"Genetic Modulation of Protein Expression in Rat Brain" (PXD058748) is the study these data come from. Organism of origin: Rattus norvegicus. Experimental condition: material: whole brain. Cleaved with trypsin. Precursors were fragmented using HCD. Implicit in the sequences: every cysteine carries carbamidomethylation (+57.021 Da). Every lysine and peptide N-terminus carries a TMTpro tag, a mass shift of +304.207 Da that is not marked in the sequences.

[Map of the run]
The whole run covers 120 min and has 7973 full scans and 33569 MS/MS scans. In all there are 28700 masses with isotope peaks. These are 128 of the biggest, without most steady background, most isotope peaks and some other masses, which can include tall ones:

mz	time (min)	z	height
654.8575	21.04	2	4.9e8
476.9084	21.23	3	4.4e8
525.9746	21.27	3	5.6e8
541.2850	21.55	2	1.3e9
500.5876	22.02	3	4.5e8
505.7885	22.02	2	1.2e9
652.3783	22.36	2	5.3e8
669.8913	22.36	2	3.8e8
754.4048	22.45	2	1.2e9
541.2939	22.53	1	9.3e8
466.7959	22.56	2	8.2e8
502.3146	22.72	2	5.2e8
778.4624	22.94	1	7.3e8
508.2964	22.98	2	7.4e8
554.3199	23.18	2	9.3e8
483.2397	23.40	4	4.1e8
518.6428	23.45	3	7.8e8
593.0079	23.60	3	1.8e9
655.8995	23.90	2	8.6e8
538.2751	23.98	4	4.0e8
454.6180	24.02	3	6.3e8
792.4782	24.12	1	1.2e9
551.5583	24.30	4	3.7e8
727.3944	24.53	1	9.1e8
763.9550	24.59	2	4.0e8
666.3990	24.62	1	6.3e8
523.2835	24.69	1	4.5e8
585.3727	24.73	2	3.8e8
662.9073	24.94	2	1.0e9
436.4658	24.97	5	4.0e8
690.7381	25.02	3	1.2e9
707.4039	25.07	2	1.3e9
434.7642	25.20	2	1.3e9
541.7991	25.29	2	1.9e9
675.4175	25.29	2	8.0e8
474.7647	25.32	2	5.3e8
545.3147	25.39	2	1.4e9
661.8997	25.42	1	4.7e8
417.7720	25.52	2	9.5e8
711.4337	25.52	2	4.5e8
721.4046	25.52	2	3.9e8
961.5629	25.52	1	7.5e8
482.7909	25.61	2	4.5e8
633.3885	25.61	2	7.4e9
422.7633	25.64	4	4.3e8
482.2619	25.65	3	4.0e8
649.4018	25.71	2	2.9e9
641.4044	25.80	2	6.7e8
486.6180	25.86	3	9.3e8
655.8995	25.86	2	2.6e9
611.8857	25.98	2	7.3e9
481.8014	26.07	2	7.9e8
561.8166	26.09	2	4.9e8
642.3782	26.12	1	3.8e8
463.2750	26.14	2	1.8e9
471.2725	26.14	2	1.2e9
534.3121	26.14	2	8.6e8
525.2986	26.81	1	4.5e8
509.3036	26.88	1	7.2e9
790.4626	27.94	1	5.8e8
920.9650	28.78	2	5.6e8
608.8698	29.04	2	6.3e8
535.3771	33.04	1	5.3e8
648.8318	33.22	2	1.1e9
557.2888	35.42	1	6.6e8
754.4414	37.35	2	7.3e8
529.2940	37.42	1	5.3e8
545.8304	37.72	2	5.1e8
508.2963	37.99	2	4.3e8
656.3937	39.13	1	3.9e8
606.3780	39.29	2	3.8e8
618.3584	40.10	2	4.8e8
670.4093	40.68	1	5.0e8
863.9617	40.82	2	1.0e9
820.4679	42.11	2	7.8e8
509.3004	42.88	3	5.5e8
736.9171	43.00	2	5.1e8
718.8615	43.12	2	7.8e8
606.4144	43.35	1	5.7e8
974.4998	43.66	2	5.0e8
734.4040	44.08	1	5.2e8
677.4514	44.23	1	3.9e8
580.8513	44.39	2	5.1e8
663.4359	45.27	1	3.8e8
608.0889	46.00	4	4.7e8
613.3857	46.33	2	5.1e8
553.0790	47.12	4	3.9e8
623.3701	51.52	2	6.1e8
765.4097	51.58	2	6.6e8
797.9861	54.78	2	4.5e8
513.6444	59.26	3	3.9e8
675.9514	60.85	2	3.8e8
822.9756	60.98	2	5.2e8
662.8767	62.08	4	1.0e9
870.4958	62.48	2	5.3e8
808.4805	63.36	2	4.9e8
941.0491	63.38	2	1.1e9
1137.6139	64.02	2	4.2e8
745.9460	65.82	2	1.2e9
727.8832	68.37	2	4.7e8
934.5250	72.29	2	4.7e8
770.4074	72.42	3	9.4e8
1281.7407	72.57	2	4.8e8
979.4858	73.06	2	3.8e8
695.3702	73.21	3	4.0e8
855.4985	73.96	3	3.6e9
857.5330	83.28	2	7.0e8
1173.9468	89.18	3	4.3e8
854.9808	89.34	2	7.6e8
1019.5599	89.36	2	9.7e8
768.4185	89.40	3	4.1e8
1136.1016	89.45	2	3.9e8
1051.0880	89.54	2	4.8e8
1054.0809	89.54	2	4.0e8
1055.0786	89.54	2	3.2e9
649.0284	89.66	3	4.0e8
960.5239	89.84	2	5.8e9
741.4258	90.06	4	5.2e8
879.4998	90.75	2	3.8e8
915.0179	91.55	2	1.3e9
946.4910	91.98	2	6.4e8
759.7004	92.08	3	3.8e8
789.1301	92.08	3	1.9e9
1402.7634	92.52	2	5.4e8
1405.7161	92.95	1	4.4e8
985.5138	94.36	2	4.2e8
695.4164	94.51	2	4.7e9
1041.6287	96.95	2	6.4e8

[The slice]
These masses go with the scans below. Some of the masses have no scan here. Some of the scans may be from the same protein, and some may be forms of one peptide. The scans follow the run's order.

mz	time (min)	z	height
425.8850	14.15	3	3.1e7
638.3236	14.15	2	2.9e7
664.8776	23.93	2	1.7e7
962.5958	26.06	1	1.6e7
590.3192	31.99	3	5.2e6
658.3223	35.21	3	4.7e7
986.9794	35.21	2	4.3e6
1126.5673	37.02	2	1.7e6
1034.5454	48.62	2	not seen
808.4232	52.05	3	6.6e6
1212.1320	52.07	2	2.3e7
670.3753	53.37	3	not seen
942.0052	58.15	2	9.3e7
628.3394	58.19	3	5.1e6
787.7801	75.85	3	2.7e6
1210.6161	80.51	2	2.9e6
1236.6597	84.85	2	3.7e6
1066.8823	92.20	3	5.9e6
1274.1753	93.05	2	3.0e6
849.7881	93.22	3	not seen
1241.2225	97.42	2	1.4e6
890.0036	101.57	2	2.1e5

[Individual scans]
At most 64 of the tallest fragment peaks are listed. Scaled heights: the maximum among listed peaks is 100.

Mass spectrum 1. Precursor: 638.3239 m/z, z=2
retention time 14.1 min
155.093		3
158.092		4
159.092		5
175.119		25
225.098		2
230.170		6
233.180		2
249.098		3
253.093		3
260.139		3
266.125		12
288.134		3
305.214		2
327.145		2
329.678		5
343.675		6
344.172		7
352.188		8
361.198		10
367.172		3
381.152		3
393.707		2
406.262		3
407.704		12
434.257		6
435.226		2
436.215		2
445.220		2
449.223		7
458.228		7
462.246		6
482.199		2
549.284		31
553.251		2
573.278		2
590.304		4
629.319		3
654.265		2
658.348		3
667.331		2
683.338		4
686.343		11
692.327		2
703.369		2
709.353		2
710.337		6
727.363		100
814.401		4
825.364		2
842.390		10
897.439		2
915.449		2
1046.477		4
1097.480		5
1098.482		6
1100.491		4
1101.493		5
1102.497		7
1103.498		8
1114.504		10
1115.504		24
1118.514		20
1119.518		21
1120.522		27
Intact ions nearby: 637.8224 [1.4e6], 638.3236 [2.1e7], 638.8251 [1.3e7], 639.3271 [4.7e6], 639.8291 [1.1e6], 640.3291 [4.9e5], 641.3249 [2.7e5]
What it could be:
* EDHQTWR (0.98)
Annotated peaks:
158.09	y1-NH3
159.09	imm W
175.12	y1
225.10	int(DH-CO)
253.09	int(DH)
260.14	int(TW-CO)
266.13	int(HQ)
288.13	int(TW)
305.21	cleaved tag
344.17	y2-NH3
361.20	y2
367.17	int(HQT)
381.15	int(DHQ)
406.26	a1
407.70	b4²⁺
434.26	b1
445.22	y3-NH3
449.22	b5-H2O²⁺
458.23	b5²⁺
462.25	y3
482.20	int(DHQT)
549.28	b2
553.25	int(HQTW)
573.28	y4-NH3
590.30	y4
629.32	prec-H2O²⁺
658.35	a3
686.34	b3
709.35	y5-H2O
710.34	y5-NH3
727.36	y5
814.40	b4
825.36	y6-NH3
842.39	y6
897.44	b5-H2O
915.45	b5

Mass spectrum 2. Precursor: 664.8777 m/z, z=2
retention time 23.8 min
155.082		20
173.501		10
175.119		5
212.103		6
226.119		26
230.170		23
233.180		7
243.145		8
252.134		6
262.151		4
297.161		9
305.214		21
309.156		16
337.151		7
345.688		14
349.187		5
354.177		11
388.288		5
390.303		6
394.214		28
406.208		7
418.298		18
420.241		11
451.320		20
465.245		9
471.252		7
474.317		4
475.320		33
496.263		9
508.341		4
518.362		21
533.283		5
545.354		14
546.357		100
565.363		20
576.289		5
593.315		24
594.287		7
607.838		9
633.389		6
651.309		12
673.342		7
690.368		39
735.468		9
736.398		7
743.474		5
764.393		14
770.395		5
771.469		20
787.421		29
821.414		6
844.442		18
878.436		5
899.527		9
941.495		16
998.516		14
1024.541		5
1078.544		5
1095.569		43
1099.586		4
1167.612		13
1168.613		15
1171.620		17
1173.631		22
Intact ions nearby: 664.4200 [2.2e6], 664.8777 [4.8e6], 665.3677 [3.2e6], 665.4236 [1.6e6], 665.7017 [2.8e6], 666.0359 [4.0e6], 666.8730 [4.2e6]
What it could be:
* CEGIGGK (0.90)
Annotated peaks:
305.21	cleaved tag
451.32	y1
465.25	b1
508.34	y2
565.36	y3
594.29	b2
651.31	b3
735.47	y5
736.40	a4
764.39	b4
821.41	b5
878.44	b6

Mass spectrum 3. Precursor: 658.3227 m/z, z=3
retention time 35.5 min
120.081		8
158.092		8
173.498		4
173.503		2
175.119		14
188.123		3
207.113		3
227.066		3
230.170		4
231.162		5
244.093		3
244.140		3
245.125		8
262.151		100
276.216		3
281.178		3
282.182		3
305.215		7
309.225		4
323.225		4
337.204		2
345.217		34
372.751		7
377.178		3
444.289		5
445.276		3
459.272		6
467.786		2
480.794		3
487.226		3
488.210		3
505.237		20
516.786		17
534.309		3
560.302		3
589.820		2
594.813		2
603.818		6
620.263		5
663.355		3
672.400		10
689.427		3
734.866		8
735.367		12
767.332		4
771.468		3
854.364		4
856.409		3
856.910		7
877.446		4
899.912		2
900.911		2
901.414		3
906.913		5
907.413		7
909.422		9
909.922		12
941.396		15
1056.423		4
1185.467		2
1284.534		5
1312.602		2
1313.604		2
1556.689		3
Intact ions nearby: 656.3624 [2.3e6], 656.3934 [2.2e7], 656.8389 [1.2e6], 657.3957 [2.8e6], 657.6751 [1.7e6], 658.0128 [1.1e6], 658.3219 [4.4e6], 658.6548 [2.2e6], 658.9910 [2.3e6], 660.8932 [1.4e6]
What it could be:
* RLDVEDSSFDQDSR (0.99)
Annotated peaks:
120.08	imm F
158.09	y1-NH3
175.12	y1
231.16	b1²⁺
244.09	int(DQ)
244.14	y2-H2O
245.13	y2-NH3
262.15	y2
305.22	cleaved tag
345.22	b3²⁺
377.18	y3
459.27	b5²⁺
487.23	y4-H2O
488.21	y4-NH3
505.24	y4
516.79	b6²⁺
560.30	b7²⁺
594.81	b8-H2O²⁺
603.82	b8²⁺
620.26	y5
672.40	b3-NH3
689.43	b3
734.87	b10²⁺
735.37	b10²⁺ 13C
767.33	y6
771.47	b4-NH3
854.36	y7
856.41	b12²⁺
941.40	y8
1056.42	y9
1185.47	y10
1284.53	y11

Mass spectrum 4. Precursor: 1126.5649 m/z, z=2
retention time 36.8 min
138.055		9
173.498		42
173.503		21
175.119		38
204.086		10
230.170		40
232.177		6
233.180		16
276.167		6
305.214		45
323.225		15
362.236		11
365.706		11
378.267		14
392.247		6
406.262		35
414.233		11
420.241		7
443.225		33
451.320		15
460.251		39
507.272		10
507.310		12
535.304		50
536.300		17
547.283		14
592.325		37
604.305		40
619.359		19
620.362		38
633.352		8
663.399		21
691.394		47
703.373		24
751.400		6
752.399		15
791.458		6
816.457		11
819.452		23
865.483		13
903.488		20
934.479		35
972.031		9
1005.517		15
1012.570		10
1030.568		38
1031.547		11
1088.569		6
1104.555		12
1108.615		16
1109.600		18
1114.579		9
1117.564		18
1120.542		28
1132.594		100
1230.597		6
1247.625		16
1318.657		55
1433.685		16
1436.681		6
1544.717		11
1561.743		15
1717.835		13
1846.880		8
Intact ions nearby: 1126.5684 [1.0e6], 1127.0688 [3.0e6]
What it could be:
* TEGVQDADTQSLVGSPSTR (0.99)
Annotated peaks:
175.12	y1
276.17	y2
305.21	cleaved tag
378.27	a1
406.26	b1
443.23	y4-NH3
460.25	y4
507.27	y10-H2O²⁺
507.31	a2
535.30	b2
547.28	y5
592.33	b3
604.31	y6
663.40	a4
691.39	b4
703.37	y7
791.46	a5
816.46	y8
819.45	b5
903.49	y9
934.48	b6
1005.52	b7
1031.55	y10
1114.58	y11-H2O
1117.56	prec-H2O²⁺
1120.54	b8
1132.59	y11
1230.60	y12-NH3
1247.63	y12
1318.66	y13
1433.69	y14
1436.68	b11
1544.72	y15-NH3
1561.74	y15
1717.84	y17
1846.88	y18

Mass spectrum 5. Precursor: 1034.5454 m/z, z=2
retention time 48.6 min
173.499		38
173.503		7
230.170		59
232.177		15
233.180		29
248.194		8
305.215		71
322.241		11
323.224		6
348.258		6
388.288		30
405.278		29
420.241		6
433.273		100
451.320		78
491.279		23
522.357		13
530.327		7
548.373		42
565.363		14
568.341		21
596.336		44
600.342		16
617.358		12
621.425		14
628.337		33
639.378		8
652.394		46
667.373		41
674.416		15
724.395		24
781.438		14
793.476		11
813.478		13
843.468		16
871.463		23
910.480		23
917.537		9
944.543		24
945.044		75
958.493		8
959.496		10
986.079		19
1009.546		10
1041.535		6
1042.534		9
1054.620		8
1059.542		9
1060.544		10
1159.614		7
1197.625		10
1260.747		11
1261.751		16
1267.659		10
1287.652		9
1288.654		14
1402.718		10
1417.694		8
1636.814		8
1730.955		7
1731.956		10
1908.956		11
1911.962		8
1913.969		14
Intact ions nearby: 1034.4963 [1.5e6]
What it could be:
* QYAGFSTVEESNK (0.99)
Annotated peaks:
305.22	cleaved tag
405.28	a1
433.27	b1
451.32	y1
565.36	y2
568.34	a2
596.34	b2
639.38	a3
652.39	y3
667.37	b3
724.40	b4
781.44	y4
843.47	a5
871.46	b5
910.48	y5
958.49	b6
1009.55	y6
1041.54	b7-H2O
1059.54	b7
1060.54	b7 13C
1197.63	y8
1287.65	b9

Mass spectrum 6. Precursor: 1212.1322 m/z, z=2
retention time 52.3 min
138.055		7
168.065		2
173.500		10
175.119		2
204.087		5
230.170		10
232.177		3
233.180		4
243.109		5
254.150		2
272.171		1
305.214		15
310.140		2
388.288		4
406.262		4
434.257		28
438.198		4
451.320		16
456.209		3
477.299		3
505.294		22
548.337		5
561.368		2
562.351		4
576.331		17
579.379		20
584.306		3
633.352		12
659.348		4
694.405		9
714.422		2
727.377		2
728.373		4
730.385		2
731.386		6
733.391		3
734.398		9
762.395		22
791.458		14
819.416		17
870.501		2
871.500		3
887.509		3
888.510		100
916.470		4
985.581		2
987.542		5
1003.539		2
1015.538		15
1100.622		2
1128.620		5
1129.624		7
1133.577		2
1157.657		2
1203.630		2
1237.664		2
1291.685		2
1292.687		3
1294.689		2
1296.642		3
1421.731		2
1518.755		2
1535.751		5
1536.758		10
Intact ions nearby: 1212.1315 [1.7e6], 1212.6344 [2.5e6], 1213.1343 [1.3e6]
What it could be:
* EAAGEGPVLYEDPPDQK (0.99)
Annotated peaks:
254.15	int(GPV)
305.21	cleaved tag
310.14	int(DPP)
406.26	a1
434.26	b1
438.20	int(PPDQ)
451.32	y1
477.30	a2
505.29	b2
548.34	a3
561.37	y2-H2O
562.35	y2-NH3
576.33	b3
579.38	y2
633.35	b4
694.41	y3
734.40	a5
762.40	b5
791.46	y4
819.42	b6
870.50	y5-H2O
888.51	y5
916.47	b7
987.54	a8
1003.54	y6
1015.54	b8
1100.62	a9
1128.62	b9
1129.62	b9 13C
1203.63	prec-NH3²⁺
1291.69	b10
1292.69	b10 13C
1535.75	b12

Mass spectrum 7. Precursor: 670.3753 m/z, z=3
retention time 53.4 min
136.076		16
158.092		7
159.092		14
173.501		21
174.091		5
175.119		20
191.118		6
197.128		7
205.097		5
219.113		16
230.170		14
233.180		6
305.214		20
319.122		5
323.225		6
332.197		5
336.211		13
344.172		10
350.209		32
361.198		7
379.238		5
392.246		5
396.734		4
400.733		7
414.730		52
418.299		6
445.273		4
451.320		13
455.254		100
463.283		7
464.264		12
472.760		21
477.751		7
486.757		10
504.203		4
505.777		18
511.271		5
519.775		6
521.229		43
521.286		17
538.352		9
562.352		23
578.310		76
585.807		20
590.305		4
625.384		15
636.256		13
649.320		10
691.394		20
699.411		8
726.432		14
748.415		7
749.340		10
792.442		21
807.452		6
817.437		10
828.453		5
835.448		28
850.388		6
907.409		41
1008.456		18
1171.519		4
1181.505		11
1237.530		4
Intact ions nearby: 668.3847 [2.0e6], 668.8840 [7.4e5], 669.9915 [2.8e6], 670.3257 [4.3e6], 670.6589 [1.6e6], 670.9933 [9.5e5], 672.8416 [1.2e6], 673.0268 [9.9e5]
What it could be:
* SLGHEVNELTSSK (0.99)
Annotated peaks:
305.21	cleaved tag
350.21	b4²⁺
392.25	b1
414.73	b5²⁺
451.32	y1
464.26	b6²⁺
521.29	b7²⁺
538.35	y2
562.35	b3
585.81	b8²⁺
625.38	y3
699.41	b4
726.43	y4
828.45	b5

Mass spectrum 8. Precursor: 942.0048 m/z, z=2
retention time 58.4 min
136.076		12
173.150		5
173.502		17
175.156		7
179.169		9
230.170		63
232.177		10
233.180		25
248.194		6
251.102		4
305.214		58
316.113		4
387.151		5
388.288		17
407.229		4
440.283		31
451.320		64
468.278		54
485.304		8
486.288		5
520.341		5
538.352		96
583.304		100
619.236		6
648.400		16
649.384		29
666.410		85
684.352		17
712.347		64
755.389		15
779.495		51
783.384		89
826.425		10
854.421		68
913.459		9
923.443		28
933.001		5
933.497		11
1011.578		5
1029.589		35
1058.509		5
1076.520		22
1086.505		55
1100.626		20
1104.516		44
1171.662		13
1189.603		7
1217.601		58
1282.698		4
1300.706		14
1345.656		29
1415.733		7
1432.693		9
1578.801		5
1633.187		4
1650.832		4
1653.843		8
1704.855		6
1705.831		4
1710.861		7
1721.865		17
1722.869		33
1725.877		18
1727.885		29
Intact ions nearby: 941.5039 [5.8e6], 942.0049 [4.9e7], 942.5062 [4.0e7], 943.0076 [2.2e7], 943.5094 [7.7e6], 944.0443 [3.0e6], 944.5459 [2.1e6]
What it could be:
* YDEAASYIQSK (0.99)
Annotated peaks:
136.08	imm Y
251.10	int(SY)
305.21	cleaved tag
316.11	int(DEA)
387.15	int(DEAA)
440.28	a1
451.32	y1
468.28	b1
520.34	y2-H2O
538.35	y2
583.30	b2
648.40	y3-H2O
649.38	y3-NH3
666.41	y3
684.35	a3
712.35	b3
755.39	a4
779.50	y4
783.38	b4
826.43	a5
854.42	b5
923.44	b6-H2O
933.00	prec-H2O²⁺
933.50	prec-NH3²⁺
1011.58	y6-H2O
1029.59	y6
1076.52	a7
1086.51	b7-H2O
1100.63	y7
1104.52	b7
1171.66	y8
1189.60	a8
1217.60	b8
1282.70	y9-H2O
1300.71	y9
1345.66	b9
1415.73	y10
1432.69	b10

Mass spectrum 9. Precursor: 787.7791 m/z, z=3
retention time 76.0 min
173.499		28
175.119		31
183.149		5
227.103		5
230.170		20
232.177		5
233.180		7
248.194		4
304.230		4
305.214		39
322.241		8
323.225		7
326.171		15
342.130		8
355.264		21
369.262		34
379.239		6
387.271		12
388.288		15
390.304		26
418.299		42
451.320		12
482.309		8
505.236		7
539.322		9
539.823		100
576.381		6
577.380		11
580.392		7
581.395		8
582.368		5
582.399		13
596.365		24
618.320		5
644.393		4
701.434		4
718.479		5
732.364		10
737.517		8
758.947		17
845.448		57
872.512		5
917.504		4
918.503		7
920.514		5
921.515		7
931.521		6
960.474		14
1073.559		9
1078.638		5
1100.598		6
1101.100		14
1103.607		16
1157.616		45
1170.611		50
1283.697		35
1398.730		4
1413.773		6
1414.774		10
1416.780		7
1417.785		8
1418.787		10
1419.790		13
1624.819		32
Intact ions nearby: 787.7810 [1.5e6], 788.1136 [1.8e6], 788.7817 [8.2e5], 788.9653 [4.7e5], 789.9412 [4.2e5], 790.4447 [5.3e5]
What it could be:
* KPEDIPLDINLSNER (0.99)
Annotated peaks:
175.12	y1
227.10	int(PE)
305.21	cleaved tag
326.17	int(DIP)
342.13	int(PED)
369.26	b1²⁺
482.31	b3²⁺
505.24	y4
539.82	b4²⁺
596.37	b5²⁺
618.32	y5
701.43	b7²⁺
732.36	y6
737.52	b1
758.95	b8²⁺
845.45	y7
872.51	b10²⁺
960.47	y8
1073.56	y9
1078.64	b4
1170.61	y10
1283.70	y11
1398.73	y12
1624.82	y14

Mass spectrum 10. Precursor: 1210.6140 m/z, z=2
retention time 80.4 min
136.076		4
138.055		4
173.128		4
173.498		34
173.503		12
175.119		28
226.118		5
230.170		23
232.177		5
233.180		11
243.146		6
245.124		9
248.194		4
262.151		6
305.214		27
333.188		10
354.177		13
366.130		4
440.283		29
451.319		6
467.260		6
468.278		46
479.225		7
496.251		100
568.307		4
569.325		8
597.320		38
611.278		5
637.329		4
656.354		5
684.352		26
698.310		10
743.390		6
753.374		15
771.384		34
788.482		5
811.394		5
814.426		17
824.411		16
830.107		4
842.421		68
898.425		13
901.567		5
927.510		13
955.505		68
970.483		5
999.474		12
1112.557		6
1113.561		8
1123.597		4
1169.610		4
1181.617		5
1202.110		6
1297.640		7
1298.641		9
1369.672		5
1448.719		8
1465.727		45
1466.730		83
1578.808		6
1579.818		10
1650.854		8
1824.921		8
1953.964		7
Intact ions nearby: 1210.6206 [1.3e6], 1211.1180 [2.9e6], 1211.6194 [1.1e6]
What it could be:
* YESSALPAGQLTSLSDYASR (0.99)
Annotated peaks:
136.08	imm Y
175.12	y1
226.12	int(PAG)
245.12	y2-NH3
262.15	y2
305.21	cleaved tag
333.19	y3
354.18	int(PAGQ)
366.13	int(SDY)
440.28	a1
467.26	int(PAGQL)
468.28	b1
479.23	y4-NH3
496.25	y4
568.31	int(PAGQLT)
569.33	a2
597.32	b2
611.28	y5
656.35	a3
684.35	b3
698.31	y6
743.39	a4
753.37	b4-H2O
771.38	b4
811.39	y7
814.43	a5
824.41	b5-H2O
842.42	b5
898.43	y8
927.51	a6
955.51	b6
999.47	y9
1112.56	y10
1123.60	b8
1202.11	prec-NH3²⁺
1297.64	y12
1298.64	y12 13C
1465.73	y14
1578.81	y15
1579.82	y15 13C

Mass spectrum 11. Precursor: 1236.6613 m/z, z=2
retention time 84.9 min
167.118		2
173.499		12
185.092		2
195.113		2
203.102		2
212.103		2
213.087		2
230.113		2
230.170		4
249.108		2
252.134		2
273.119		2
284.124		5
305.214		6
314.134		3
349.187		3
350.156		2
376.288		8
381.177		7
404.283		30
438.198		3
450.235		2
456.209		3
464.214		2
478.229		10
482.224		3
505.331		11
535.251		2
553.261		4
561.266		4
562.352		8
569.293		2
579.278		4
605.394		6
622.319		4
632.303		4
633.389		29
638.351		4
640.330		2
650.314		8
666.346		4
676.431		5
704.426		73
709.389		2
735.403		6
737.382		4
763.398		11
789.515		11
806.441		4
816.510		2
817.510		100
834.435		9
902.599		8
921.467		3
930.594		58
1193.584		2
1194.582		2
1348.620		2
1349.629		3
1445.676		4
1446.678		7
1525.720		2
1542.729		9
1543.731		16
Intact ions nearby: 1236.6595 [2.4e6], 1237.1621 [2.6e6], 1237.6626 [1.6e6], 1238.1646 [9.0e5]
What it could be:
* VTGAALIPPPGETALASSGQTTE (0.99)
Annotated peaks:
167.12	int(PP-CO)
185.09	int(TT-H2O)
195.11	int(PP)
203.10	int(TT)
212.10	int(QT-H2O)
230.11	int(QT)
249.11	y2
252.13	int(PPG)
273.12	int(SGQ)
284.12	int(PGE)
305.21	cleaved tag
349.19	int(PPPG)
350.16	y3
376.29	a1
381.18	int(PPGE)
404.28	b1
456.21	int(PGETA)
478.23	int(PPPGE)
482.22	int(PPGET)
505.33	b2
553.26	int(PPGETA)
562.35	b3
569.29	int(PGETAL)
579.28	int(PPPGET)
605.39	a4
633.39	b4
676.43	a5
704.43	b5
789.52	a6
817.51	b6
902.60	a7
930.59	b7
1348.62	y14
1349.63	y14 13C
1445.68	y15
1542.73	y16
1543.73	y16 13C

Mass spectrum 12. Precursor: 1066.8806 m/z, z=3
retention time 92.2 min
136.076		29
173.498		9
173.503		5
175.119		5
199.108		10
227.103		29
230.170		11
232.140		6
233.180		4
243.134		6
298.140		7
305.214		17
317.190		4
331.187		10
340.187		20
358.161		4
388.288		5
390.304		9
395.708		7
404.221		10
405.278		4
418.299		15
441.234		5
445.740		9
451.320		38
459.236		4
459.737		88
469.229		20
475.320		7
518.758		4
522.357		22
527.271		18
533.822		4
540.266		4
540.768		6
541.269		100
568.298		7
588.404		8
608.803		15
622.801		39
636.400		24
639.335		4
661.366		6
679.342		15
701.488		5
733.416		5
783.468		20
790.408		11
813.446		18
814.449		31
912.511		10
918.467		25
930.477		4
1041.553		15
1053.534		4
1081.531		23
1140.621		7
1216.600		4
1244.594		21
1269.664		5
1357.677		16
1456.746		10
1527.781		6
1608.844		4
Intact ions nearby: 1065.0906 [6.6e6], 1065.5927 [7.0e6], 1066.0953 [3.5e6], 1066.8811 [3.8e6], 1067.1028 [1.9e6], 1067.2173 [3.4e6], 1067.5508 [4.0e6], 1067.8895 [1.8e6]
What it could be:
* MALPGLDVRGPPMHRTQYVHSPYDR selected as M+1 (0.20)
* TM(ox)LTAISM(ox)SAIATNGVVPAGGSYYMISR (0.10)
* TMLTAISM(ox)SAIATNGVVPAGGSYYM(ox)ISR (0.10)
Annotated peaks under the best match:
136.08	imm Y
175.12	y1
305.21	cleaved tag

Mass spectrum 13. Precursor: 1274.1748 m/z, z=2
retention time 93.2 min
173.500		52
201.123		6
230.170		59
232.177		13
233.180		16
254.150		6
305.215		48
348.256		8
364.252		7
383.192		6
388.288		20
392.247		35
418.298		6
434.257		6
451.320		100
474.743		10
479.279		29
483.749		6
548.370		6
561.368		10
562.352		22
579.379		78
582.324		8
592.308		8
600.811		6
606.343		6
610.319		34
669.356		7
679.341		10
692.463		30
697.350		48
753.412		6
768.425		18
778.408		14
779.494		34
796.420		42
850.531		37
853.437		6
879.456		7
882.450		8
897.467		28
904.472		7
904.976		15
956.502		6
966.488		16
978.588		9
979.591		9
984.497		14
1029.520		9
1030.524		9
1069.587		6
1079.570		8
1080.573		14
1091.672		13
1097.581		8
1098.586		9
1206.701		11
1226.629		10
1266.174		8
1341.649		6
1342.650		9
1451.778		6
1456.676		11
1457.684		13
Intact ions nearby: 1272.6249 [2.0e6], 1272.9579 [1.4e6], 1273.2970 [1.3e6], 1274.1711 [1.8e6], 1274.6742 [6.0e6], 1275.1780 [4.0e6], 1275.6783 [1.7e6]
What it could be:
* SSMSVTSLEDDLQASIQK (0.99)
Annotated peaks:
201.12	int(VT)
305.22	cleaved tag
364.25	a1
392.25	b1
451.32	y1
479.28	b2
561.37	y2-H2O
562.35	y2-NH3
579.38	y2
582.32	a3
592.31	b3-H2O
610.32	b3
669.36	a4
679.34	b4-H2O
692.46	y3
697.35	b4
768.43	a5
778.41	b5-H2O
779.49	y4
796.42	b5
850.53	y5
879.46	b6-H2O
897.47	b6
956.50	a7
966.49	b7-H2O
978.59	y6
979.59	y6 13C
984.50	b7
1069.59	a8
1079.57	b8-H2O
1091.67	y7
1097.58	b8
1098.59	b8 13C
1206.70	y8
1226.63	b9
1341.65	b10
1342.65	b10 13C
1456.68	b11
1457.68	b11 13C

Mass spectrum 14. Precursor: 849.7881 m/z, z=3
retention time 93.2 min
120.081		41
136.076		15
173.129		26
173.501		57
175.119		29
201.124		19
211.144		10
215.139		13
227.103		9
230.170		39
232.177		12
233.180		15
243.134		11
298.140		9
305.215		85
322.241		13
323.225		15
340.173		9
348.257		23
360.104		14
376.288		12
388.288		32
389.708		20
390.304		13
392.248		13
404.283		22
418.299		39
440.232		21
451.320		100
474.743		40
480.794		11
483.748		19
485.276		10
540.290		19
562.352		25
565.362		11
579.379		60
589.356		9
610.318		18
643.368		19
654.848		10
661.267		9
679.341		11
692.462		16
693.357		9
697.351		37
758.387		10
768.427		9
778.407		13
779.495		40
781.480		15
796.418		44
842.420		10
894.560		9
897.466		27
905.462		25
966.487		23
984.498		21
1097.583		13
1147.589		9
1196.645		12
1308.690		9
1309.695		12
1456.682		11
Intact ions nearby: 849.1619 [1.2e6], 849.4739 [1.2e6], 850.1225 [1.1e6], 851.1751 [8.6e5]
The same neutral mass as scan 13, in a different charge state and at about the same time. Recurring here: that scan's b6, b7, b8, b11, y1, y2, y3 and y4.
What it could be:
* SSMSVTSLEDDLQASIQK (0.99)
Annotated peaks:
305.22	cleaved tag
360.10	int(EDD)
392.25	b1
451.32	y1
480.79	y6-H2O²⁺
562.35	y2-NH3
579.38	y2
610.32	b3
679.34	b4-H2O
692.46	y3
697.35	b4
768.43	a5
778.41	b5-H2O
779.50	y4
796.42	b5
897.47	b6
966.49	b7-H2O
984.50	b7
1097.58	b8
1456.68	b11

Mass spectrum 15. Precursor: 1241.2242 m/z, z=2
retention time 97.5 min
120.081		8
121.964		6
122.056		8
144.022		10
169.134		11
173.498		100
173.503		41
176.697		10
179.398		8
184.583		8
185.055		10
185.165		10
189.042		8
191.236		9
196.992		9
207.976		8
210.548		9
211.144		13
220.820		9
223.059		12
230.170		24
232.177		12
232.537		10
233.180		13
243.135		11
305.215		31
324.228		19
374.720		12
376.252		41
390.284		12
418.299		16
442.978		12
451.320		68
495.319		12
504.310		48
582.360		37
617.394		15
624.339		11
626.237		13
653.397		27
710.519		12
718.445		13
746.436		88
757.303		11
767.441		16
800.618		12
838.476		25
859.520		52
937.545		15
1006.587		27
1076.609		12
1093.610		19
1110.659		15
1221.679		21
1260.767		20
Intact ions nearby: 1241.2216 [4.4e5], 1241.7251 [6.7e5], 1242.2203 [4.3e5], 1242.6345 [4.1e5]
What it could be:
* AQLELFSQPLLVANAMK (0.99)
Annotated peaks:
120.08	imm F
211.14	int(PL)
243.14	int(LE)
305.22	cleaved tag
324.23	int(PLL)
376.25	b1
451.32	y1
504.31	b2
582.36	y2
617.39	b3
653.40	y3
718.45	a4
746.44	b4
767.44	y4
838.48	y5
859.52	b5
937.55	y6
1006.59	b6
1221.68	b8
1260.77	y9

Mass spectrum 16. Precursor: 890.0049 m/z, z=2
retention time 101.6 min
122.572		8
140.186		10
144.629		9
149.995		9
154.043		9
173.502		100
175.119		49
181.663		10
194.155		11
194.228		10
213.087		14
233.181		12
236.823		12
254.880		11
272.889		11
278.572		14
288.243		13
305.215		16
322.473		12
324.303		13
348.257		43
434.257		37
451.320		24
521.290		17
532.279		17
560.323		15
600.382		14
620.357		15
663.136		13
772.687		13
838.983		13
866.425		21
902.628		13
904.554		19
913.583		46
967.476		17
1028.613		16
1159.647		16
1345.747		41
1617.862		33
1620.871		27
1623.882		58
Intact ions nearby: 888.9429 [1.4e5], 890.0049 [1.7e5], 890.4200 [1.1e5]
What it could be:
* ESVMDTLVQILAR (0.99)
Annotated peaks:
175.12	y1
305.22	cleaved tag
434.26	b1
521.29	b2
600.38	y5
620.36	b3
866.43	b5
913.58	y8
967.48	b6
1028.61	y9
1159.65	y10
1345.75	y12

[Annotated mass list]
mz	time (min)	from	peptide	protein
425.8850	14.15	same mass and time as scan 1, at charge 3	EDHQTWR	Slc12a5
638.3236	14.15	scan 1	EDHQTWR	Slc12a5
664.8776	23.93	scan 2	CEGIGGK	Dnaja4
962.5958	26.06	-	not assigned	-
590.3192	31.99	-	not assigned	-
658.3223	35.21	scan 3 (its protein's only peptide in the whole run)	RLDVEDSSFDQDSR	Ablim2 (rests on one peptide)
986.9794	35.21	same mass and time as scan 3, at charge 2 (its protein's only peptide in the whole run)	RLDVEDSSFDQDSR	Ablim2 (rests on one peptide)
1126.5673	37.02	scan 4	TEGVQDADTQSLVGSPSTR	Arhgef12
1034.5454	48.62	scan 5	QYAGFSTVEESNK	Mmut
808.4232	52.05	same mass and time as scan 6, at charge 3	EAAGEGPVLYEDPPDQK	Apex1
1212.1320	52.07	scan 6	EAAGEGPVLYEDPPDQK	Apex1
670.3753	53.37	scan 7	SLGHEVNELTSSK	Ccdc88a
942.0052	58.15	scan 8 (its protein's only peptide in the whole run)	YDEAASYIQSK	Gnai2 (rests on one peptide)
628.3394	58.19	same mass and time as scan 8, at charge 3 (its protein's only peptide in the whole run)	YDEAASYIQSK	Gnai2 (rests on one peptide)
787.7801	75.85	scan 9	KPEDIPLDINLSNER	Akap9
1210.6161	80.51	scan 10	YESSALPAGQLTSLSDYASR	Trap1
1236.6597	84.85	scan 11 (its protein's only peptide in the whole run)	VTGAALIPPPGETALASSGQTTE	Ndufaf3 (rests on one peptide)
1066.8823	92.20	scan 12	MALPGLDVRGPPMHRTQYVHSPYDR selected as M+1 (only a guess)	-
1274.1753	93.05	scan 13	SSMSVTSLEDDLQASIQK	Sfxn1
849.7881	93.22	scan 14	SSMSVTSLEDDLQASIQK	Sfxn1
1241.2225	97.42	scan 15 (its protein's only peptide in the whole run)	AQLELFSQPLLVANAMK	Hycc2 (rests on one peptide)
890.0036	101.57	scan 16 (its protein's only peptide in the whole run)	ESVMDTLVQILAR	Dnase1l1 (rests on one peptide)